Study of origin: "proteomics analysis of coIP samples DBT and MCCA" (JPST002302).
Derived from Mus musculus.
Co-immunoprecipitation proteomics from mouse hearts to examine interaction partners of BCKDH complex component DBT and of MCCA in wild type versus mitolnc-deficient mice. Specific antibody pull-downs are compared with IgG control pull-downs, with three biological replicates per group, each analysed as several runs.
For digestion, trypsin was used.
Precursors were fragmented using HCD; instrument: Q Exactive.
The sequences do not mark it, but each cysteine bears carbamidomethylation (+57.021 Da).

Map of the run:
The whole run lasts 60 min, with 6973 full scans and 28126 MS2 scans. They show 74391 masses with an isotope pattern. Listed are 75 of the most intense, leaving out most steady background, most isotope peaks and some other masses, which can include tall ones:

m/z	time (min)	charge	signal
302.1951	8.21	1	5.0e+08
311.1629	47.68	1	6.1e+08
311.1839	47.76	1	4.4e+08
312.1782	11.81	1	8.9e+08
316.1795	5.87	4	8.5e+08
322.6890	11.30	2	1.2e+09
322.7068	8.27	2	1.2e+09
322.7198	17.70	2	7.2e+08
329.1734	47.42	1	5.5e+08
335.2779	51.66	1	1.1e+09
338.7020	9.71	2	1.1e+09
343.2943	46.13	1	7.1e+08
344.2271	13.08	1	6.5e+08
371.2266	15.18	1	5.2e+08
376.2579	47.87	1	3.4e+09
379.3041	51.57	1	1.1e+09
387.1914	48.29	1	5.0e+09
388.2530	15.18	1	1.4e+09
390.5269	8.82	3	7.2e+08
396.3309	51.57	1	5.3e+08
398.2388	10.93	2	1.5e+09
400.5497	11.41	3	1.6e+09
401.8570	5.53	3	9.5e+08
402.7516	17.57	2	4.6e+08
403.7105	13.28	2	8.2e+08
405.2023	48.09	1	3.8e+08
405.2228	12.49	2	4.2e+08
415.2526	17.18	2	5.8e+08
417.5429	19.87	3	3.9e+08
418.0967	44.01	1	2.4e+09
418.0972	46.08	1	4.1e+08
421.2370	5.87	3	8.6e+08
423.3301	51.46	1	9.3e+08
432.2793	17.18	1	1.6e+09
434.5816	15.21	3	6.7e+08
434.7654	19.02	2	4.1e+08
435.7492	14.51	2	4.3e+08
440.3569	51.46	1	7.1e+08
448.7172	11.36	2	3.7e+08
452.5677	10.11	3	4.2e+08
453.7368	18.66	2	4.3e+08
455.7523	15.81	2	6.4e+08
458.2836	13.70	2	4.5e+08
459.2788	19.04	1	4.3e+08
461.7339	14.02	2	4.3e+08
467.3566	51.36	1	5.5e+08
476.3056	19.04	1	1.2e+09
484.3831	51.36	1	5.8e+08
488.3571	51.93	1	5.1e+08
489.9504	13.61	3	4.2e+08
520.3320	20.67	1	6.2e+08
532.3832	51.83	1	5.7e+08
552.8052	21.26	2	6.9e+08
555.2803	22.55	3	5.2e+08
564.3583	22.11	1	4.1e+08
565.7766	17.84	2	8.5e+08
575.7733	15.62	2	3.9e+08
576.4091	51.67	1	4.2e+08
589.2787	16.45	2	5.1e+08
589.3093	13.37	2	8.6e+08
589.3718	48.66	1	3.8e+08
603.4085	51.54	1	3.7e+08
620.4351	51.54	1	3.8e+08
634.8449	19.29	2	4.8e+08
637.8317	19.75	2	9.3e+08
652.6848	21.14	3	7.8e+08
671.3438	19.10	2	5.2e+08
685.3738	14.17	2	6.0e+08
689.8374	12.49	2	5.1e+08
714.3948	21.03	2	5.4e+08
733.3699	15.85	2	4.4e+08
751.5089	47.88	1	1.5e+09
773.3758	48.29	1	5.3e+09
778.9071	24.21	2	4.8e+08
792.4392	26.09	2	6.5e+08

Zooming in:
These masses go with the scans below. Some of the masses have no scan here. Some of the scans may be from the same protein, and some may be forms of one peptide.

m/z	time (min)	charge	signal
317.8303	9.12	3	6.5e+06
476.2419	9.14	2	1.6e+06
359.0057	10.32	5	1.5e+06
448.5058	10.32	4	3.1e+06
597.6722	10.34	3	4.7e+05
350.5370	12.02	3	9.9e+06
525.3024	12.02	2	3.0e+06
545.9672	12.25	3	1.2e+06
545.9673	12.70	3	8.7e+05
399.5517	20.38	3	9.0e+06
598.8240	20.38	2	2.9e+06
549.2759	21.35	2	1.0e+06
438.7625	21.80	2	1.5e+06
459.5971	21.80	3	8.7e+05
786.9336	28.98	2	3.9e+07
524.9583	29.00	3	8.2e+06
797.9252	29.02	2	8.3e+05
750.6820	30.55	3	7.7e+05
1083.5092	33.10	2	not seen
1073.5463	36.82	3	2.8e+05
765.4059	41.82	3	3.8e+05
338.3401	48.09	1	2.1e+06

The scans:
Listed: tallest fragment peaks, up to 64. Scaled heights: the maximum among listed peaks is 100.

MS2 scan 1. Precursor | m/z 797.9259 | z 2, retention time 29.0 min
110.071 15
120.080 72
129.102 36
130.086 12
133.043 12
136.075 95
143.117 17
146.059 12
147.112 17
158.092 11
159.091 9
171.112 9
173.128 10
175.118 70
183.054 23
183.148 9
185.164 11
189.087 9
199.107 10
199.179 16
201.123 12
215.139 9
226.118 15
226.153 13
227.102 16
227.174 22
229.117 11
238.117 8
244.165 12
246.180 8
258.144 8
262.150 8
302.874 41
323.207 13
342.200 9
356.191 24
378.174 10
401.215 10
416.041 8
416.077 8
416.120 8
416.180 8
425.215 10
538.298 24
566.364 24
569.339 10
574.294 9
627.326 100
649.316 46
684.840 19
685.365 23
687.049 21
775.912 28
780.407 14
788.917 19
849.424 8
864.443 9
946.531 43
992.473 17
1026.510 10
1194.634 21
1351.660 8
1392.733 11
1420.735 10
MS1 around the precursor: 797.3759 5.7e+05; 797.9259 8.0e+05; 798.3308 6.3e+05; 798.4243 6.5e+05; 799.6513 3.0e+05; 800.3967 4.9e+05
Peak labels: no assignments
Call: no peptide assigned

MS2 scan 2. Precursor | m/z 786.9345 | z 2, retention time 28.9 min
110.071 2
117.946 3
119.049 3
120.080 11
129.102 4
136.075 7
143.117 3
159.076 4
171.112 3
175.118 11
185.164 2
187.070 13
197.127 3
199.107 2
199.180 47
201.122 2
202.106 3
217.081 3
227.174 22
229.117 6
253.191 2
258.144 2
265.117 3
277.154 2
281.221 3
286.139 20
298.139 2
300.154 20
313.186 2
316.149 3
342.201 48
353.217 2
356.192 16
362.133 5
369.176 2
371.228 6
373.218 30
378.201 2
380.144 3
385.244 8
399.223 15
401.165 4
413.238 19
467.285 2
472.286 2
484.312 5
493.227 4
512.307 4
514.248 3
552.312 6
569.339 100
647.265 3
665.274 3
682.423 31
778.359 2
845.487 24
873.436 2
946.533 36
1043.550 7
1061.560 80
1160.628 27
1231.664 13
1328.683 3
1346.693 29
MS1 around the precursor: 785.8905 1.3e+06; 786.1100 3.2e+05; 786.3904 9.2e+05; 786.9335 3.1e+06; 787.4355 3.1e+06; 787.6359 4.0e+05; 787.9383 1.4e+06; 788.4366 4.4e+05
Peak labels: y1 (175.118), y3 (373.218), y4 (472.286), y5 (569.339), y6 (682.423), y7 (845.487), y8 (946.533), y9 (1061.560), y10 (1160.628), y11 (1231.664), y12 (1346.693), b2 (227.174), b3 (342.201), b4 (413.238), b5 (512.307), y3-NH3 (356.192), y5-NH3 (552.312), y9-H2O (1043.550), y12-H2O (1328.683), b8-H2O (873.436), a2 (199.180), a4 (385.244), a5 (484.312), internal-AV-CO (143.117), internal-DA-CO (159.076), internal-AV (171.112), internal-DA (187.070), internal-PV (197.127), internal-PT (199.107), internal-LD-CO (201.122), internal-DT (217.081), internal-LD (229.117), internal-TY (265.117), internal-YI (277.154), internal-DAV (286.139), internal-VDT-H2O (298.139), internal-LDA (300.154), internal-VDT (316.149), internal-DTY-H2O (362.133), internal-TYI (378.201), internal-DTY (380.144), internal-LDAV (399.223), internal-DAVD (401.165), internal-DTYI (493.227), imm(Y) (136.075)
Call: LLDAVDTYIPVPTR [confident]
From: Elongation factor Tu, mitochondrial (Tufm, Q8BFR5)

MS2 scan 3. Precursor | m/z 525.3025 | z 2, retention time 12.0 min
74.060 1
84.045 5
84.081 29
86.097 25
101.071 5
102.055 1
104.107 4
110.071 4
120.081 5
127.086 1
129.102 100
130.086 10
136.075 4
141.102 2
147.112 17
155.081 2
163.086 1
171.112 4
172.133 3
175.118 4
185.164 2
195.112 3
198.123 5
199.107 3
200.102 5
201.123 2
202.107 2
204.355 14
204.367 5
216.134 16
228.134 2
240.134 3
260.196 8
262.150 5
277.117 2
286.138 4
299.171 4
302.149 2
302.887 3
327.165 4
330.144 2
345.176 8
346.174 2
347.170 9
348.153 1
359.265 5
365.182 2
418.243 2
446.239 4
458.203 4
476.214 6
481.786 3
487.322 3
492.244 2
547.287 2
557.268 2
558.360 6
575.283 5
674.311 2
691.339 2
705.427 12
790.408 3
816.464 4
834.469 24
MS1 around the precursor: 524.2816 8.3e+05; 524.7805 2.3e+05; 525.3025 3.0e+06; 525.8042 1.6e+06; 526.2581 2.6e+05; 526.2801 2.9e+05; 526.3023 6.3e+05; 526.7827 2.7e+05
Peak labels: y1 (147.112), y2 (260.196), y3 (359.265), y4 (487.322), y5 (558.360), y6 (705.427), y7 (834.469), y8^2 (481.786), b2 (216.134), b3 (345.176), b4 (492.244), b6 (691.339), b6^2 (346.174), b7 (790.408), y1-H2O (129.102), y1-NH3 (130.086), y7-H2O (816.464), b2-H2O (198.123), b2-NH3 (199.107), b3-H2O (327.165), b6-NH3 (674.311), internal-AQV (299.171), internal-EFA-H2O (330.144), internal-FAQ (347.170), internal-EFA (348.153), internal-FAQV (446.239), internal-EFAQ (476.214), imm(E-H2O) (84.045), imm(K-NH3) (84.081), imm(L/I) (86.097), imm(Q) (101.071), imm(E) (102.055), imm(F) (120.081)
Call: SKEFAQVIK [confident]
From: Fumarate hydratase, mitochondrial (Fh, P97807)

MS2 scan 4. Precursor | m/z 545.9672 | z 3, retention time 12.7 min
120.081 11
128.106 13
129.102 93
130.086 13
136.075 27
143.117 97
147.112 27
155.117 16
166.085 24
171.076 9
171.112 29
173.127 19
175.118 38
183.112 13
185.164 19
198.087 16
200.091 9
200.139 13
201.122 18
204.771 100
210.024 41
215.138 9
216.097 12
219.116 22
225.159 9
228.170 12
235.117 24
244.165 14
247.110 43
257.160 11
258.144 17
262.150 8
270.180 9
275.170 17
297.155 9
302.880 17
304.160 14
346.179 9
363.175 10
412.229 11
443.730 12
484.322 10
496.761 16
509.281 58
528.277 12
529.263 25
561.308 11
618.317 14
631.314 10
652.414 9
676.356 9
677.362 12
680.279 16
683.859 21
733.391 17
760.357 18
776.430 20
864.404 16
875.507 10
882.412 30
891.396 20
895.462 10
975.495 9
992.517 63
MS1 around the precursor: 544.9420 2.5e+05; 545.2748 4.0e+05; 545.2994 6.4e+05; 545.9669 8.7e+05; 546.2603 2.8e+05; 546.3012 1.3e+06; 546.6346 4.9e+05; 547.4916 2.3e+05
Peak labels: y1 (147.112), y2 (275.170), y3 (412.229), y4 (509.281), y8 (895.462), y9 (992.517), y9^2 (496.761), y12^2 (683.859), y13^2 (733.391), b2 (171.112), b3 (270.180), y1-H2O (129.102), y1-NH3 (130.086), y2-H2O (257.160), y2-NH3 (258.144), y9-NH3 (975.495), a2 (143.117), internal-VM(+15.99)V (346.179), internal-PHQ (363.175)
Call: GLVM(+15.99)VKPGSIQ(+0.98)PHQK [probable]
From: Elongation factor Tu, mitochondrial (Tufm, Q8BFR5)

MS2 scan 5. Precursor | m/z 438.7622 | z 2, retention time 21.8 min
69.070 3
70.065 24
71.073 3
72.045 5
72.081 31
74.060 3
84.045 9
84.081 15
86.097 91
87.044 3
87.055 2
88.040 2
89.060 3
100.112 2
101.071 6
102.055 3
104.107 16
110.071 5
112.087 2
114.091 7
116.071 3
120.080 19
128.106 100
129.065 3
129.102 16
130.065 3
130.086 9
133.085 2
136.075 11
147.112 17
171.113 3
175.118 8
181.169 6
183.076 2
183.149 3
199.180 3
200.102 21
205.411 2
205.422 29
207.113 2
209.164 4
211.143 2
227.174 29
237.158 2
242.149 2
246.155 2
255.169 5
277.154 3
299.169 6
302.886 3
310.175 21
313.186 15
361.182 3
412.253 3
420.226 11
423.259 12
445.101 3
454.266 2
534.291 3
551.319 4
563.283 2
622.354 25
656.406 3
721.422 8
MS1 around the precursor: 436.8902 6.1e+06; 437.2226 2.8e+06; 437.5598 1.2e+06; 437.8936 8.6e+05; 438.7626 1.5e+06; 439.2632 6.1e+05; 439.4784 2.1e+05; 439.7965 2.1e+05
Peak labels: y1 (147.112), y2 (310.175), y3 (423.259), y4 (551.319), y5 (622.354), y6 (721.422), b2 (255.169), b4 (454.266), y1-H2O (129.102), y1-NH3 (130.086), y4-NH3 (534.291), b2-H2O (237.158), a1 (128.106), a2 (227.174), internal-VA (171.113), internal-AQ (200.102), internal-QL (242.149), internal-LY (277.154), internal-VAQ (299.169), internal-AQL (313.186), internal-VAQL (412.253), imm(V) (72.081), imm(Q-NH3) (84.045), imm(K-NH3) (84.081), imm(L/I) (86.097), imm(Q) (101.071), imm(Y) (136.075)
Call: (+42.01)-LVAQLYK [probable]
From: Citrate synthase, mitochondrial (Cs, Q9CZU6)

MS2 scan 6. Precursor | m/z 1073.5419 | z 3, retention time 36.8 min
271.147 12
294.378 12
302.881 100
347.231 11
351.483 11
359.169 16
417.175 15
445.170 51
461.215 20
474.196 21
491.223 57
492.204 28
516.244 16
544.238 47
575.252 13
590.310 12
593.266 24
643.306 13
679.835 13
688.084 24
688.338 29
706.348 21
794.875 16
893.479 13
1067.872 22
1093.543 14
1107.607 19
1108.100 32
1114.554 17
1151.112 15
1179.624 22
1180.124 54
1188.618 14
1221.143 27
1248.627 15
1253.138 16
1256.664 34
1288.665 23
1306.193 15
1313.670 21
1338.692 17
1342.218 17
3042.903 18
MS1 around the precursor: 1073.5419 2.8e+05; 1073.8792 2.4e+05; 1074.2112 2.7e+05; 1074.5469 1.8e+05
Peak labels: y17^2 (893.479), y21^2 (1107.607), y22^2 (1151.112), y23^2 (1179.624), y24^2 (1253.138), y25^2 (1288.665), b4 (445.170), b5 (544.238), b6 (643.306), y24-CH4SO^2 (1221.143), y25-CH4SO^2 (1256.664), a4 (417.175), a5 (516.244), prec-NH3^3 (1067.872), y21^2 M+1 (1108.100), y23^2 M+1 (1180.124)
Call: Q(-17.03)GEFVVAM(+15.99)GSPFALQNTITSGIVSSAQRPAR [unlikely]
From: Serine protease HTRA2, mitochondrial (Htra2, Q9JIY5), if the peptide is right

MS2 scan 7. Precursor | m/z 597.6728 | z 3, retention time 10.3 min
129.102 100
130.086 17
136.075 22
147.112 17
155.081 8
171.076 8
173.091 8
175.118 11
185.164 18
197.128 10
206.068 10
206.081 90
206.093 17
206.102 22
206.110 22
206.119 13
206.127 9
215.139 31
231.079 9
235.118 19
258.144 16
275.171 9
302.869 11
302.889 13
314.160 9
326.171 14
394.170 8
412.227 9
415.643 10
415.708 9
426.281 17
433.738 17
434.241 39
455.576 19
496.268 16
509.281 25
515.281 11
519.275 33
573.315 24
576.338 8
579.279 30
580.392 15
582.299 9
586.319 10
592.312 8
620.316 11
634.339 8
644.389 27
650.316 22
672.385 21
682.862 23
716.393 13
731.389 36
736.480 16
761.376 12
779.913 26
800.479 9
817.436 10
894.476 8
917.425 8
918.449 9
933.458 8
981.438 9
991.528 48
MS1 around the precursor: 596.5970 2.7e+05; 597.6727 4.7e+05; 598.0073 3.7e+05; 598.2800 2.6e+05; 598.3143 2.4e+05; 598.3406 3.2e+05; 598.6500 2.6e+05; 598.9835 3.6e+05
Compared with scan 4, the neutral mass is about 155.12 Da heavier. The peaks in common include scan 4's y1, y2, y3 and y4.
Peak labels: y1 (147.112), y2 (275.171), y3 (412.227), y4 (509.281), y8 (894.476), y9 (991.528), y9^2 (496.268), b4 (426.281), b5 (573.315), b6 (672.385), b7 (800.479), y1-H2O (129.102), y1-NH3 (130.086), y2-NH3 (258.144), y5-NH3 (620.316), b7-CH4SO (736.480), a6 (644.389), prec-CH4SO^3 (576.338)
Call: RGLVM(+15.99)VKPGSIQPHQK [confident]
From: Elongation factor Tu, mitochondrial (Tufm, Q8BFR5)

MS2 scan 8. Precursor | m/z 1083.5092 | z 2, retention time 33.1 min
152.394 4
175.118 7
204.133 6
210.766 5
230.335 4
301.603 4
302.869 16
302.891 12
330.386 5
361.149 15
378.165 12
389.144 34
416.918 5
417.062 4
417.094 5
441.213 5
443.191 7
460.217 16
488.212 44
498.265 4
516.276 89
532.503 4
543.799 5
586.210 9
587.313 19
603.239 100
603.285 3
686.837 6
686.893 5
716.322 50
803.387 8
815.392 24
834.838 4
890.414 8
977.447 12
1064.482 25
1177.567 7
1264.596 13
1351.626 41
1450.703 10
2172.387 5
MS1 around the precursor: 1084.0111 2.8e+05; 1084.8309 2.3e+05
Peak labels: y2 (204.133), y5 (516.276), y6 (587.313), y8 (803.387), y9 (890.414), y10 (977.447), y11 (1064.482), y12 (1177.567), y13 (1264.596), y14 (1351.626), y15 (1450.703), b3 (389.144), b4 (488.212), b5 (603.239), b6 (716.322), b7 (815.392), y5-H2O (498.265), b5-NH3 (586.210), a3 (361.149), a4 (460.217), internal-YVD (378.165)
Call: (-17.03)-QNYVDLVSSLSSSSEAPSQGK [confident]
From: Enoyl-CoA delta isomerase 2 (Eci2, Q9WUR2)

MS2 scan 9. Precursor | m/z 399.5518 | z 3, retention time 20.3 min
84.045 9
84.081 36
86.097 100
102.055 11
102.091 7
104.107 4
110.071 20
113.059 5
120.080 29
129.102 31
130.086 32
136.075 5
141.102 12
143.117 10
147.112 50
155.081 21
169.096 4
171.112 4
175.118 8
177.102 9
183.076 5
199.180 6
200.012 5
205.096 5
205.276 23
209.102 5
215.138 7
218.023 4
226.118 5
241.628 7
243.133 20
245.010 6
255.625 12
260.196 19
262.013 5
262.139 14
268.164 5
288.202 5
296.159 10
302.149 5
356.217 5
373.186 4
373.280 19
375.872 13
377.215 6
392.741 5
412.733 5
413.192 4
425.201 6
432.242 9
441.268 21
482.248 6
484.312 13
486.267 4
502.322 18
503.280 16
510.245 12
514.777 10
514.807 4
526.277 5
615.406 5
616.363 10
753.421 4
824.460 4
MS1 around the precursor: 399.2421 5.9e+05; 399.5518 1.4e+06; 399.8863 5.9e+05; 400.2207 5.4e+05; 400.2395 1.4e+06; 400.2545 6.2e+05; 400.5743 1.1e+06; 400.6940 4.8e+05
Peak labels: y1 (147.112), y2 (262.139), y4 (432.242), y5 (503.280), y6 (616.363), y7 (753.421), y7^2 (377.215), y8 (824.460), y8^2 (412.733), y9^2 (486.267), y10^2 (514.777), y11^3 (375.872), b2 (169.096), b3 (226.118), b4 (373.186), y1-H2O (129.102), y1-NH3 (130.086), a2 (141.102), internal-GL-CO (143.117), internal-PG (155.081), internal-GL (171.112), internal-GF-CO (177.102), internal-GF (205.096), internal-AH (209.102), internal-PGF (302.149), internal-GFAH (413.192), internal-PGFAH (510.245), imm(K-NH3) (84.081), imm(L/I) (86.097), imm(H) (110.071), imm(F) (120.080)
Call: APGFAHLAGLDK [confident]
From: NADH dehydrogenase [ubiquinone] iron-sulfur protein 2, mitochondrial (Ndufs2, Q91WD5)

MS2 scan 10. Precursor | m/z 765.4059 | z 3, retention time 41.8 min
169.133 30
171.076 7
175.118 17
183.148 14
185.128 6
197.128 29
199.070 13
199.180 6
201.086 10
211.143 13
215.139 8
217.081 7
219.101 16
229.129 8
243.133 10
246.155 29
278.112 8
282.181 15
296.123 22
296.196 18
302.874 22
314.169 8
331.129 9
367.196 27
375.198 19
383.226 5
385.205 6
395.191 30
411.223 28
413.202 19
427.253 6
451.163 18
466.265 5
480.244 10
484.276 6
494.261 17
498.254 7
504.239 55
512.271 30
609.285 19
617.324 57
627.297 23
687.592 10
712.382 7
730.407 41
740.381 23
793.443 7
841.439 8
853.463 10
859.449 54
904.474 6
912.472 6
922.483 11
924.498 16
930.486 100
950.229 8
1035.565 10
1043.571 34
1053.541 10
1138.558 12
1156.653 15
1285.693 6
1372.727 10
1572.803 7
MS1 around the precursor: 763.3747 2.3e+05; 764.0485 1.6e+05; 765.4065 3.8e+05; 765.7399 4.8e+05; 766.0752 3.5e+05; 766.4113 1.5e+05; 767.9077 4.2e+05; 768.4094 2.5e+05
Peak labels: y1 (175.118), y2 (246.155), y3 (375.198), y4 (504.239), y5 (617.324), y6 (730.407), y7 (859.449), y8 (930.486), y9 (1043.571), y10 (1156.653), y11 (1285.693), y12 (1372.727), y14 (1572.803), b2 (217.081), b4 (413.202), b5 (512.271), b8 (793.443), b9 (922.483), b11 (1138.558), y2-NH3 (229.129), y7-H2O (841.439), y8-H2O (912.472), b2-H2O (199.070), b3-H2O (296.123), b4-H2O (395.191), b5-H2O (494.261), b9-H2O (904.474), a4 (385.205), a5 (484.276), internal-PV-CO (169.133), internal-PL-CO (183.148), internal-LA (185.128), internal-PV (197.128), internal-AE (201.086), internal-PL (211.143), internal-EL-CO (215.139), internal-EL (243.133), internal-PLA (282.181), internal-PVV (296.196), internal-LAE (314.169), internal-SPVV (383.226), internal-PLAE (411.223), internal-ELLA (427.253), internal-PLAES (498.254), internal-PLAESE (627.297)
Call: ESPVVPLAESELLAEILEEAR [confident]
From: Trans-1,2-dihydrobenzene-1,2-diol dehydrogenase (Dhdh, Q9DBB8)

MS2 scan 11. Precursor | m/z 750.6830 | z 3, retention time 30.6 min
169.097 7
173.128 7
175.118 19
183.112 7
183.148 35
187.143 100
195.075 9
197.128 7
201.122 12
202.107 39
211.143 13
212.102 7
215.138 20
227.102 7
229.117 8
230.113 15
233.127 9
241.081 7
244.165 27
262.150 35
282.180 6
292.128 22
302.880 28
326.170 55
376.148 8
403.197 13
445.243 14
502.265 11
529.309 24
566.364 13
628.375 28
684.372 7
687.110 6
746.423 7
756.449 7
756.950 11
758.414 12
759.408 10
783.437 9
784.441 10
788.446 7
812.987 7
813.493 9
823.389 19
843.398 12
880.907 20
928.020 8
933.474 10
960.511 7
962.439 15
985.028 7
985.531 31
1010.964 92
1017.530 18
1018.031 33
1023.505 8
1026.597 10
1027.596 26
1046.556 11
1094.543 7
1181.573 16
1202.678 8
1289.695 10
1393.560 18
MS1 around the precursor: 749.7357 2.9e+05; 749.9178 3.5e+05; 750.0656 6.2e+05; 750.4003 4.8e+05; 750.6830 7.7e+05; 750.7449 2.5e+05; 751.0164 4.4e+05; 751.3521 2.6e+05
Peak labels: y1 (175.118), y2 (262.150), y5 (529.309), y6 (628.375), y14^2 (823.389), y15^2 (880.907), y16^2 (962.439), y17^2 (1010.964), b2 (230.113), b2-H2O (212.102), internal-PYD (376.148)
Call: TQPYDVYDQVEFDVPIGSR with a sodium ion in place of a proton (+21.982 Da) (unlocalised) [possible]
From: NADH dehydrogenase [ubiquinone] iron-sulfur protein 2, mitochondrial (Ndufs2, Q91WD5), if the peptide is right

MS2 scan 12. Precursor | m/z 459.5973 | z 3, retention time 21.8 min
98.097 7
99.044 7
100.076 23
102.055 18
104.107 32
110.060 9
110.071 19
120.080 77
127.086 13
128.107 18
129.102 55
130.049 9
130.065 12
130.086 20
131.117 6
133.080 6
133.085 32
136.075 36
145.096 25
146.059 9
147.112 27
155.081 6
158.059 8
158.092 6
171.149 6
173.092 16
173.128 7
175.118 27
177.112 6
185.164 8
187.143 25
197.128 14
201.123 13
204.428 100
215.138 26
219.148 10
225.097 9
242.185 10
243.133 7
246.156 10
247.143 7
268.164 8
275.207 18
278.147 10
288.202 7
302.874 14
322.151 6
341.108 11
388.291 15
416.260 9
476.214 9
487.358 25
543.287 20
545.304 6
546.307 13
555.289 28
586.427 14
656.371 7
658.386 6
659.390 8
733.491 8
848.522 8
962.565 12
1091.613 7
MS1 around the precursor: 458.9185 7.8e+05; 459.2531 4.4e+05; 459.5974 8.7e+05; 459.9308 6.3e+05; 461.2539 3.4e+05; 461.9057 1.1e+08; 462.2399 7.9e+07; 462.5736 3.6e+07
Peak labels: y1 (147.112), y2 (275.207), y3 (388.291), y4 (487.358), y5 (586.427), y6 (733.491), y7 (848.522), y8 (962.565), y9 (1091.613), y9^2 (546.307), b2 (173.092), y1-H2O (129.102), y1-NH3 (130.086), b2-H2O (155.081), b3-H2O (268.164), a2 (145.096), internal-NDFV (476.214), imm(E) (102.055), imm(F) (120.080)
Call: ATLENDFVVLKK [confident]

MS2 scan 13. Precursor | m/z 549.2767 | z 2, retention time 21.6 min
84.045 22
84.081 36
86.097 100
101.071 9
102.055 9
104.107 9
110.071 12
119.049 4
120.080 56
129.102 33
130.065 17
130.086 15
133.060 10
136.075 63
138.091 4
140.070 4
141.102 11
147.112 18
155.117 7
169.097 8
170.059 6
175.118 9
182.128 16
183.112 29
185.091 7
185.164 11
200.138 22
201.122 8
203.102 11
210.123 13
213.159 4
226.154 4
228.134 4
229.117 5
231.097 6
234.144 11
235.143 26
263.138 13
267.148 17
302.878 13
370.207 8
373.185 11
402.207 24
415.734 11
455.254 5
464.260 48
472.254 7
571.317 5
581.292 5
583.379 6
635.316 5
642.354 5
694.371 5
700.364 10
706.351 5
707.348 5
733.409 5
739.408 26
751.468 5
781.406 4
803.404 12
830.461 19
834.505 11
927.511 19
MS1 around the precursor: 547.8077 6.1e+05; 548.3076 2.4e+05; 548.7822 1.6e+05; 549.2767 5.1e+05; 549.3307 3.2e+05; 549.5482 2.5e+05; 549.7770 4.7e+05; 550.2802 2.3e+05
Peak labels: y1 (175.118), y5 (635.316), y6 (706.351), y7 (803.404), y7^2 (402.207), y5-CH4SO (571.317), y6-CH4SO (642.354), y7-CH4SO (739.408), y7-CH4SO^2 (370.207), a2 (267.148), imm(E-H2O) (84.045), imm(L/I) (86.097), imm(E) (102.055), imm(F) (120.080)
Call: FFPAM(+15.99)EALR [probable]
From: Trans-1,2-dihydrobenzene-1,2-diol dehydrogenase (Dhdh, Q9DBB8)

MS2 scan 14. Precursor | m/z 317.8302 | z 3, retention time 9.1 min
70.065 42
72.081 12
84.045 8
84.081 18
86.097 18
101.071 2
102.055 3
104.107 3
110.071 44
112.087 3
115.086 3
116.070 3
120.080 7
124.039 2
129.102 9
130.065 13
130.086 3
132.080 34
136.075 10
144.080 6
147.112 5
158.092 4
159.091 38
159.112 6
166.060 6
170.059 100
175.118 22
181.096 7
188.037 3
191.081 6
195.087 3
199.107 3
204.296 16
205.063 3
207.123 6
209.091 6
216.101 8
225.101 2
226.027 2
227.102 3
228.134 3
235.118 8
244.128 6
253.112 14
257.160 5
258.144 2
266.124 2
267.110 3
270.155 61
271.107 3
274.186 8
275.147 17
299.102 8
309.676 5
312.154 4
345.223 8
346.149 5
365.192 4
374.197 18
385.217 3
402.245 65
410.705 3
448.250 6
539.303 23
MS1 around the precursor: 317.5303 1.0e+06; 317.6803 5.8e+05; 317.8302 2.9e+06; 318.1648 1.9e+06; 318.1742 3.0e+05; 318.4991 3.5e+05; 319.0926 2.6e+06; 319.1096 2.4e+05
Peak labels: y1 (175.118), y2 (274.186), y3 (345.223), y4 (402.245), y5 (539.303), y5^2 (270.155), y1-NH3 (158.092), y2-NH3 (257.160), y4-NH3 (385.217), y7-H2O^2 (374.197), prec-NH3^3 (312.154), internal-HG (195.087), internal-EP-CO (199.107), internal-PH-CO (207.123), internal-EP-H2O (209.091), internal-EP (227.102), internal-GAV (228.134), internal-PH (235.118), internal-HGA (266.124), internal-HGAV (365.192), imm(P) (70.065), imm(V) (72.081), imm(E-H2O) (84.045), imm(E) (102.055), imm(H) (110.071), imm(R-NH3) (112.087), imm(W) (159.091)
Call: WEPHGAVR [confident]
From: Laforin (Epm2a, Q9WUA5)

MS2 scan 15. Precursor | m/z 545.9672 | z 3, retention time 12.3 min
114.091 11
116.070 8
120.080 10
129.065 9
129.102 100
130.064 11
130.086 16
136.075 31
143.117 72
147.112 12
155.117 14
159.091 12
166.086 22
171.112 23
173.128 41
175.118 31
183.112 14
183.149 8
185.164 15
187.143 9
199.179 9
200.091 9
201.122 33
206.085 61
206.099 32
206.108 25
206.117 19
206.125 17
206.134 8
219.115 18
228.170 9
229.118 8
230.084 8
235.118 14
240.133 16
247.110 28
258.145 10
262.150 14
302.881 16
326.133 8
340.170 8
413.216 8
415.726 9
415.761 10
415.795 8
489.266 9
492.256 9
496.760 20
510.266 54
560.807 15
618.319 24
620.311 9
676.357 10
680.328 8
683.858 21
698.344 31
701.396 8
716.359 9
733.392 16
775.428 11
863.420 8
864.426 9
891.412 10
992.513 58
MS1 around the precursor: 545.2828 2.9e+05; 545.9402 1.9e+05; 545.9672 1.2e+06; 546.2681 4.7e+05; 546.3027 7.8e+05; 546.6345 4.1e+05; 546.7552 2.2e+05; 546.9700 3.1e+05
Same precursor as scan 4 and at about the same time. A modification may sit on another residue here, which would move the fragments between the two sites. The peaks in common include that scan's b2, y1, y9, y9^2, y12^2 and y13^2.
Peak labels: y1 (147.112), y3 (413.216), y4 (510.266), y9 (992.513), y9^2 (496.760), y10^2 (560.807), y12^2 (683.858), y13^2 (733.392), y13^3 (489.266), b2 (171.112), y1-H2O (129.102), y1-NH3 (130.086), y2-H2O (258.145), y4-H2O (492.256), y13-CH4SO^2 (701.396), a2 (143.117)
Call: GLVM(+15.99)VKPGSIQPHQ(+0.98)K [confident]
From: Elongation factor Tu, mitochondrial (Tufm, Q8BFR5)

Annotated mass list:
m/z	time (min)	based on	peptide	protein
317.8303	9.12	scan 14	WEPHGAVR	Epm2a
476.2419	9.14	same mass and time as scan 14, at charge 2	WEPHGAVR	Epm2a
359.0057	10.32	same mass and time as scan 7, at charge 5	RGLVM(+15.99)VKPGSIQPHQK	Tufm
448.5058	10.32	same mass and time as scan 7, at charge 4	RGLVM(+15.99)VKPGSIQPHQK	Tufm
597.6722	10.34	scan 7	RGLVM(+15.99)VKPGSIQPHQK	Tufm
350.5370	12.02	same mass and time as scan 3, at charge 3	SKEFAQVIK	Fh
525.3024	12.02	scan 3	SKEFAQVIK	Fh
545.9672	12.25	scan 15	GLVM(+15.99)VKPGSIQPHQ(+0.98)K	Tufm
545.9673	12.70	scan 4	GLVM(+15.99)VKPGSIQ(+0.98)PHQK	Tufm
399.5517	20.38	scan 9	APGFAHLAGLDK	Ndufs2
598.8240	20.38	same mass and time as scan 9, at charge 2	APGFAHLAGLDK	Ndufs2
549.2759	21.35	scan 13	FFPAM(+15.99)EALR	Dhdh
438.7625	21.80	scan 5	(+42.01)-LVAQLYK	Cs
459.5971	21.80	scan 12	ATLENDFVVLKK	-
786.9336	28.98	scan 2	LLDAVDTYIPVPTR	Tufm
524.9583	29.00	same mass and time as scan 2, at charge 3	LLDAVDTYIPVPTR	Tufm
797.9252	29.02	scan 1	unlabelled	-
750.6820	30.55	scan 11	TQPYDVYDQVEFDVPIGSR + a sodium ion in place of a proton (+21.982 Da) (site open) (only a guess)	Ndufs2, if the peptide is right
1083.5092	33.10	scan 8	(-17.03)-QNYVDLVSSLSSSSEAPSQGK	Eci2
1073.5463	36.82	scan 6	Q(-17.03)GEFVVAM(+15.99)GSPFALQNTITSGIVSSAQRPAR (only a guess)	Htra2, if the peptide is right
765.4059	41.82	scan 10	ESPVVPLAESELLAEILEEAR	Dhdh
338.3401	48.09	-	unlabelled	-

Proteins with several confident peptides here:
- Scans 2, 4, 7 and 15: 3 peptides of Elongation factor Tu, mitochondrial (Tufm, Q8BFR5). These scans cover residues 239-252 and 336-351 of its 452 residues.
- Scans 10 and 13: 2 peptides of Trans-1,2-dihydrobenzene-1,2-diol dehydrogenase (Dhdh, Q9DBB8). These scans cover residues 128-136 and 301-321 of its 333 residues.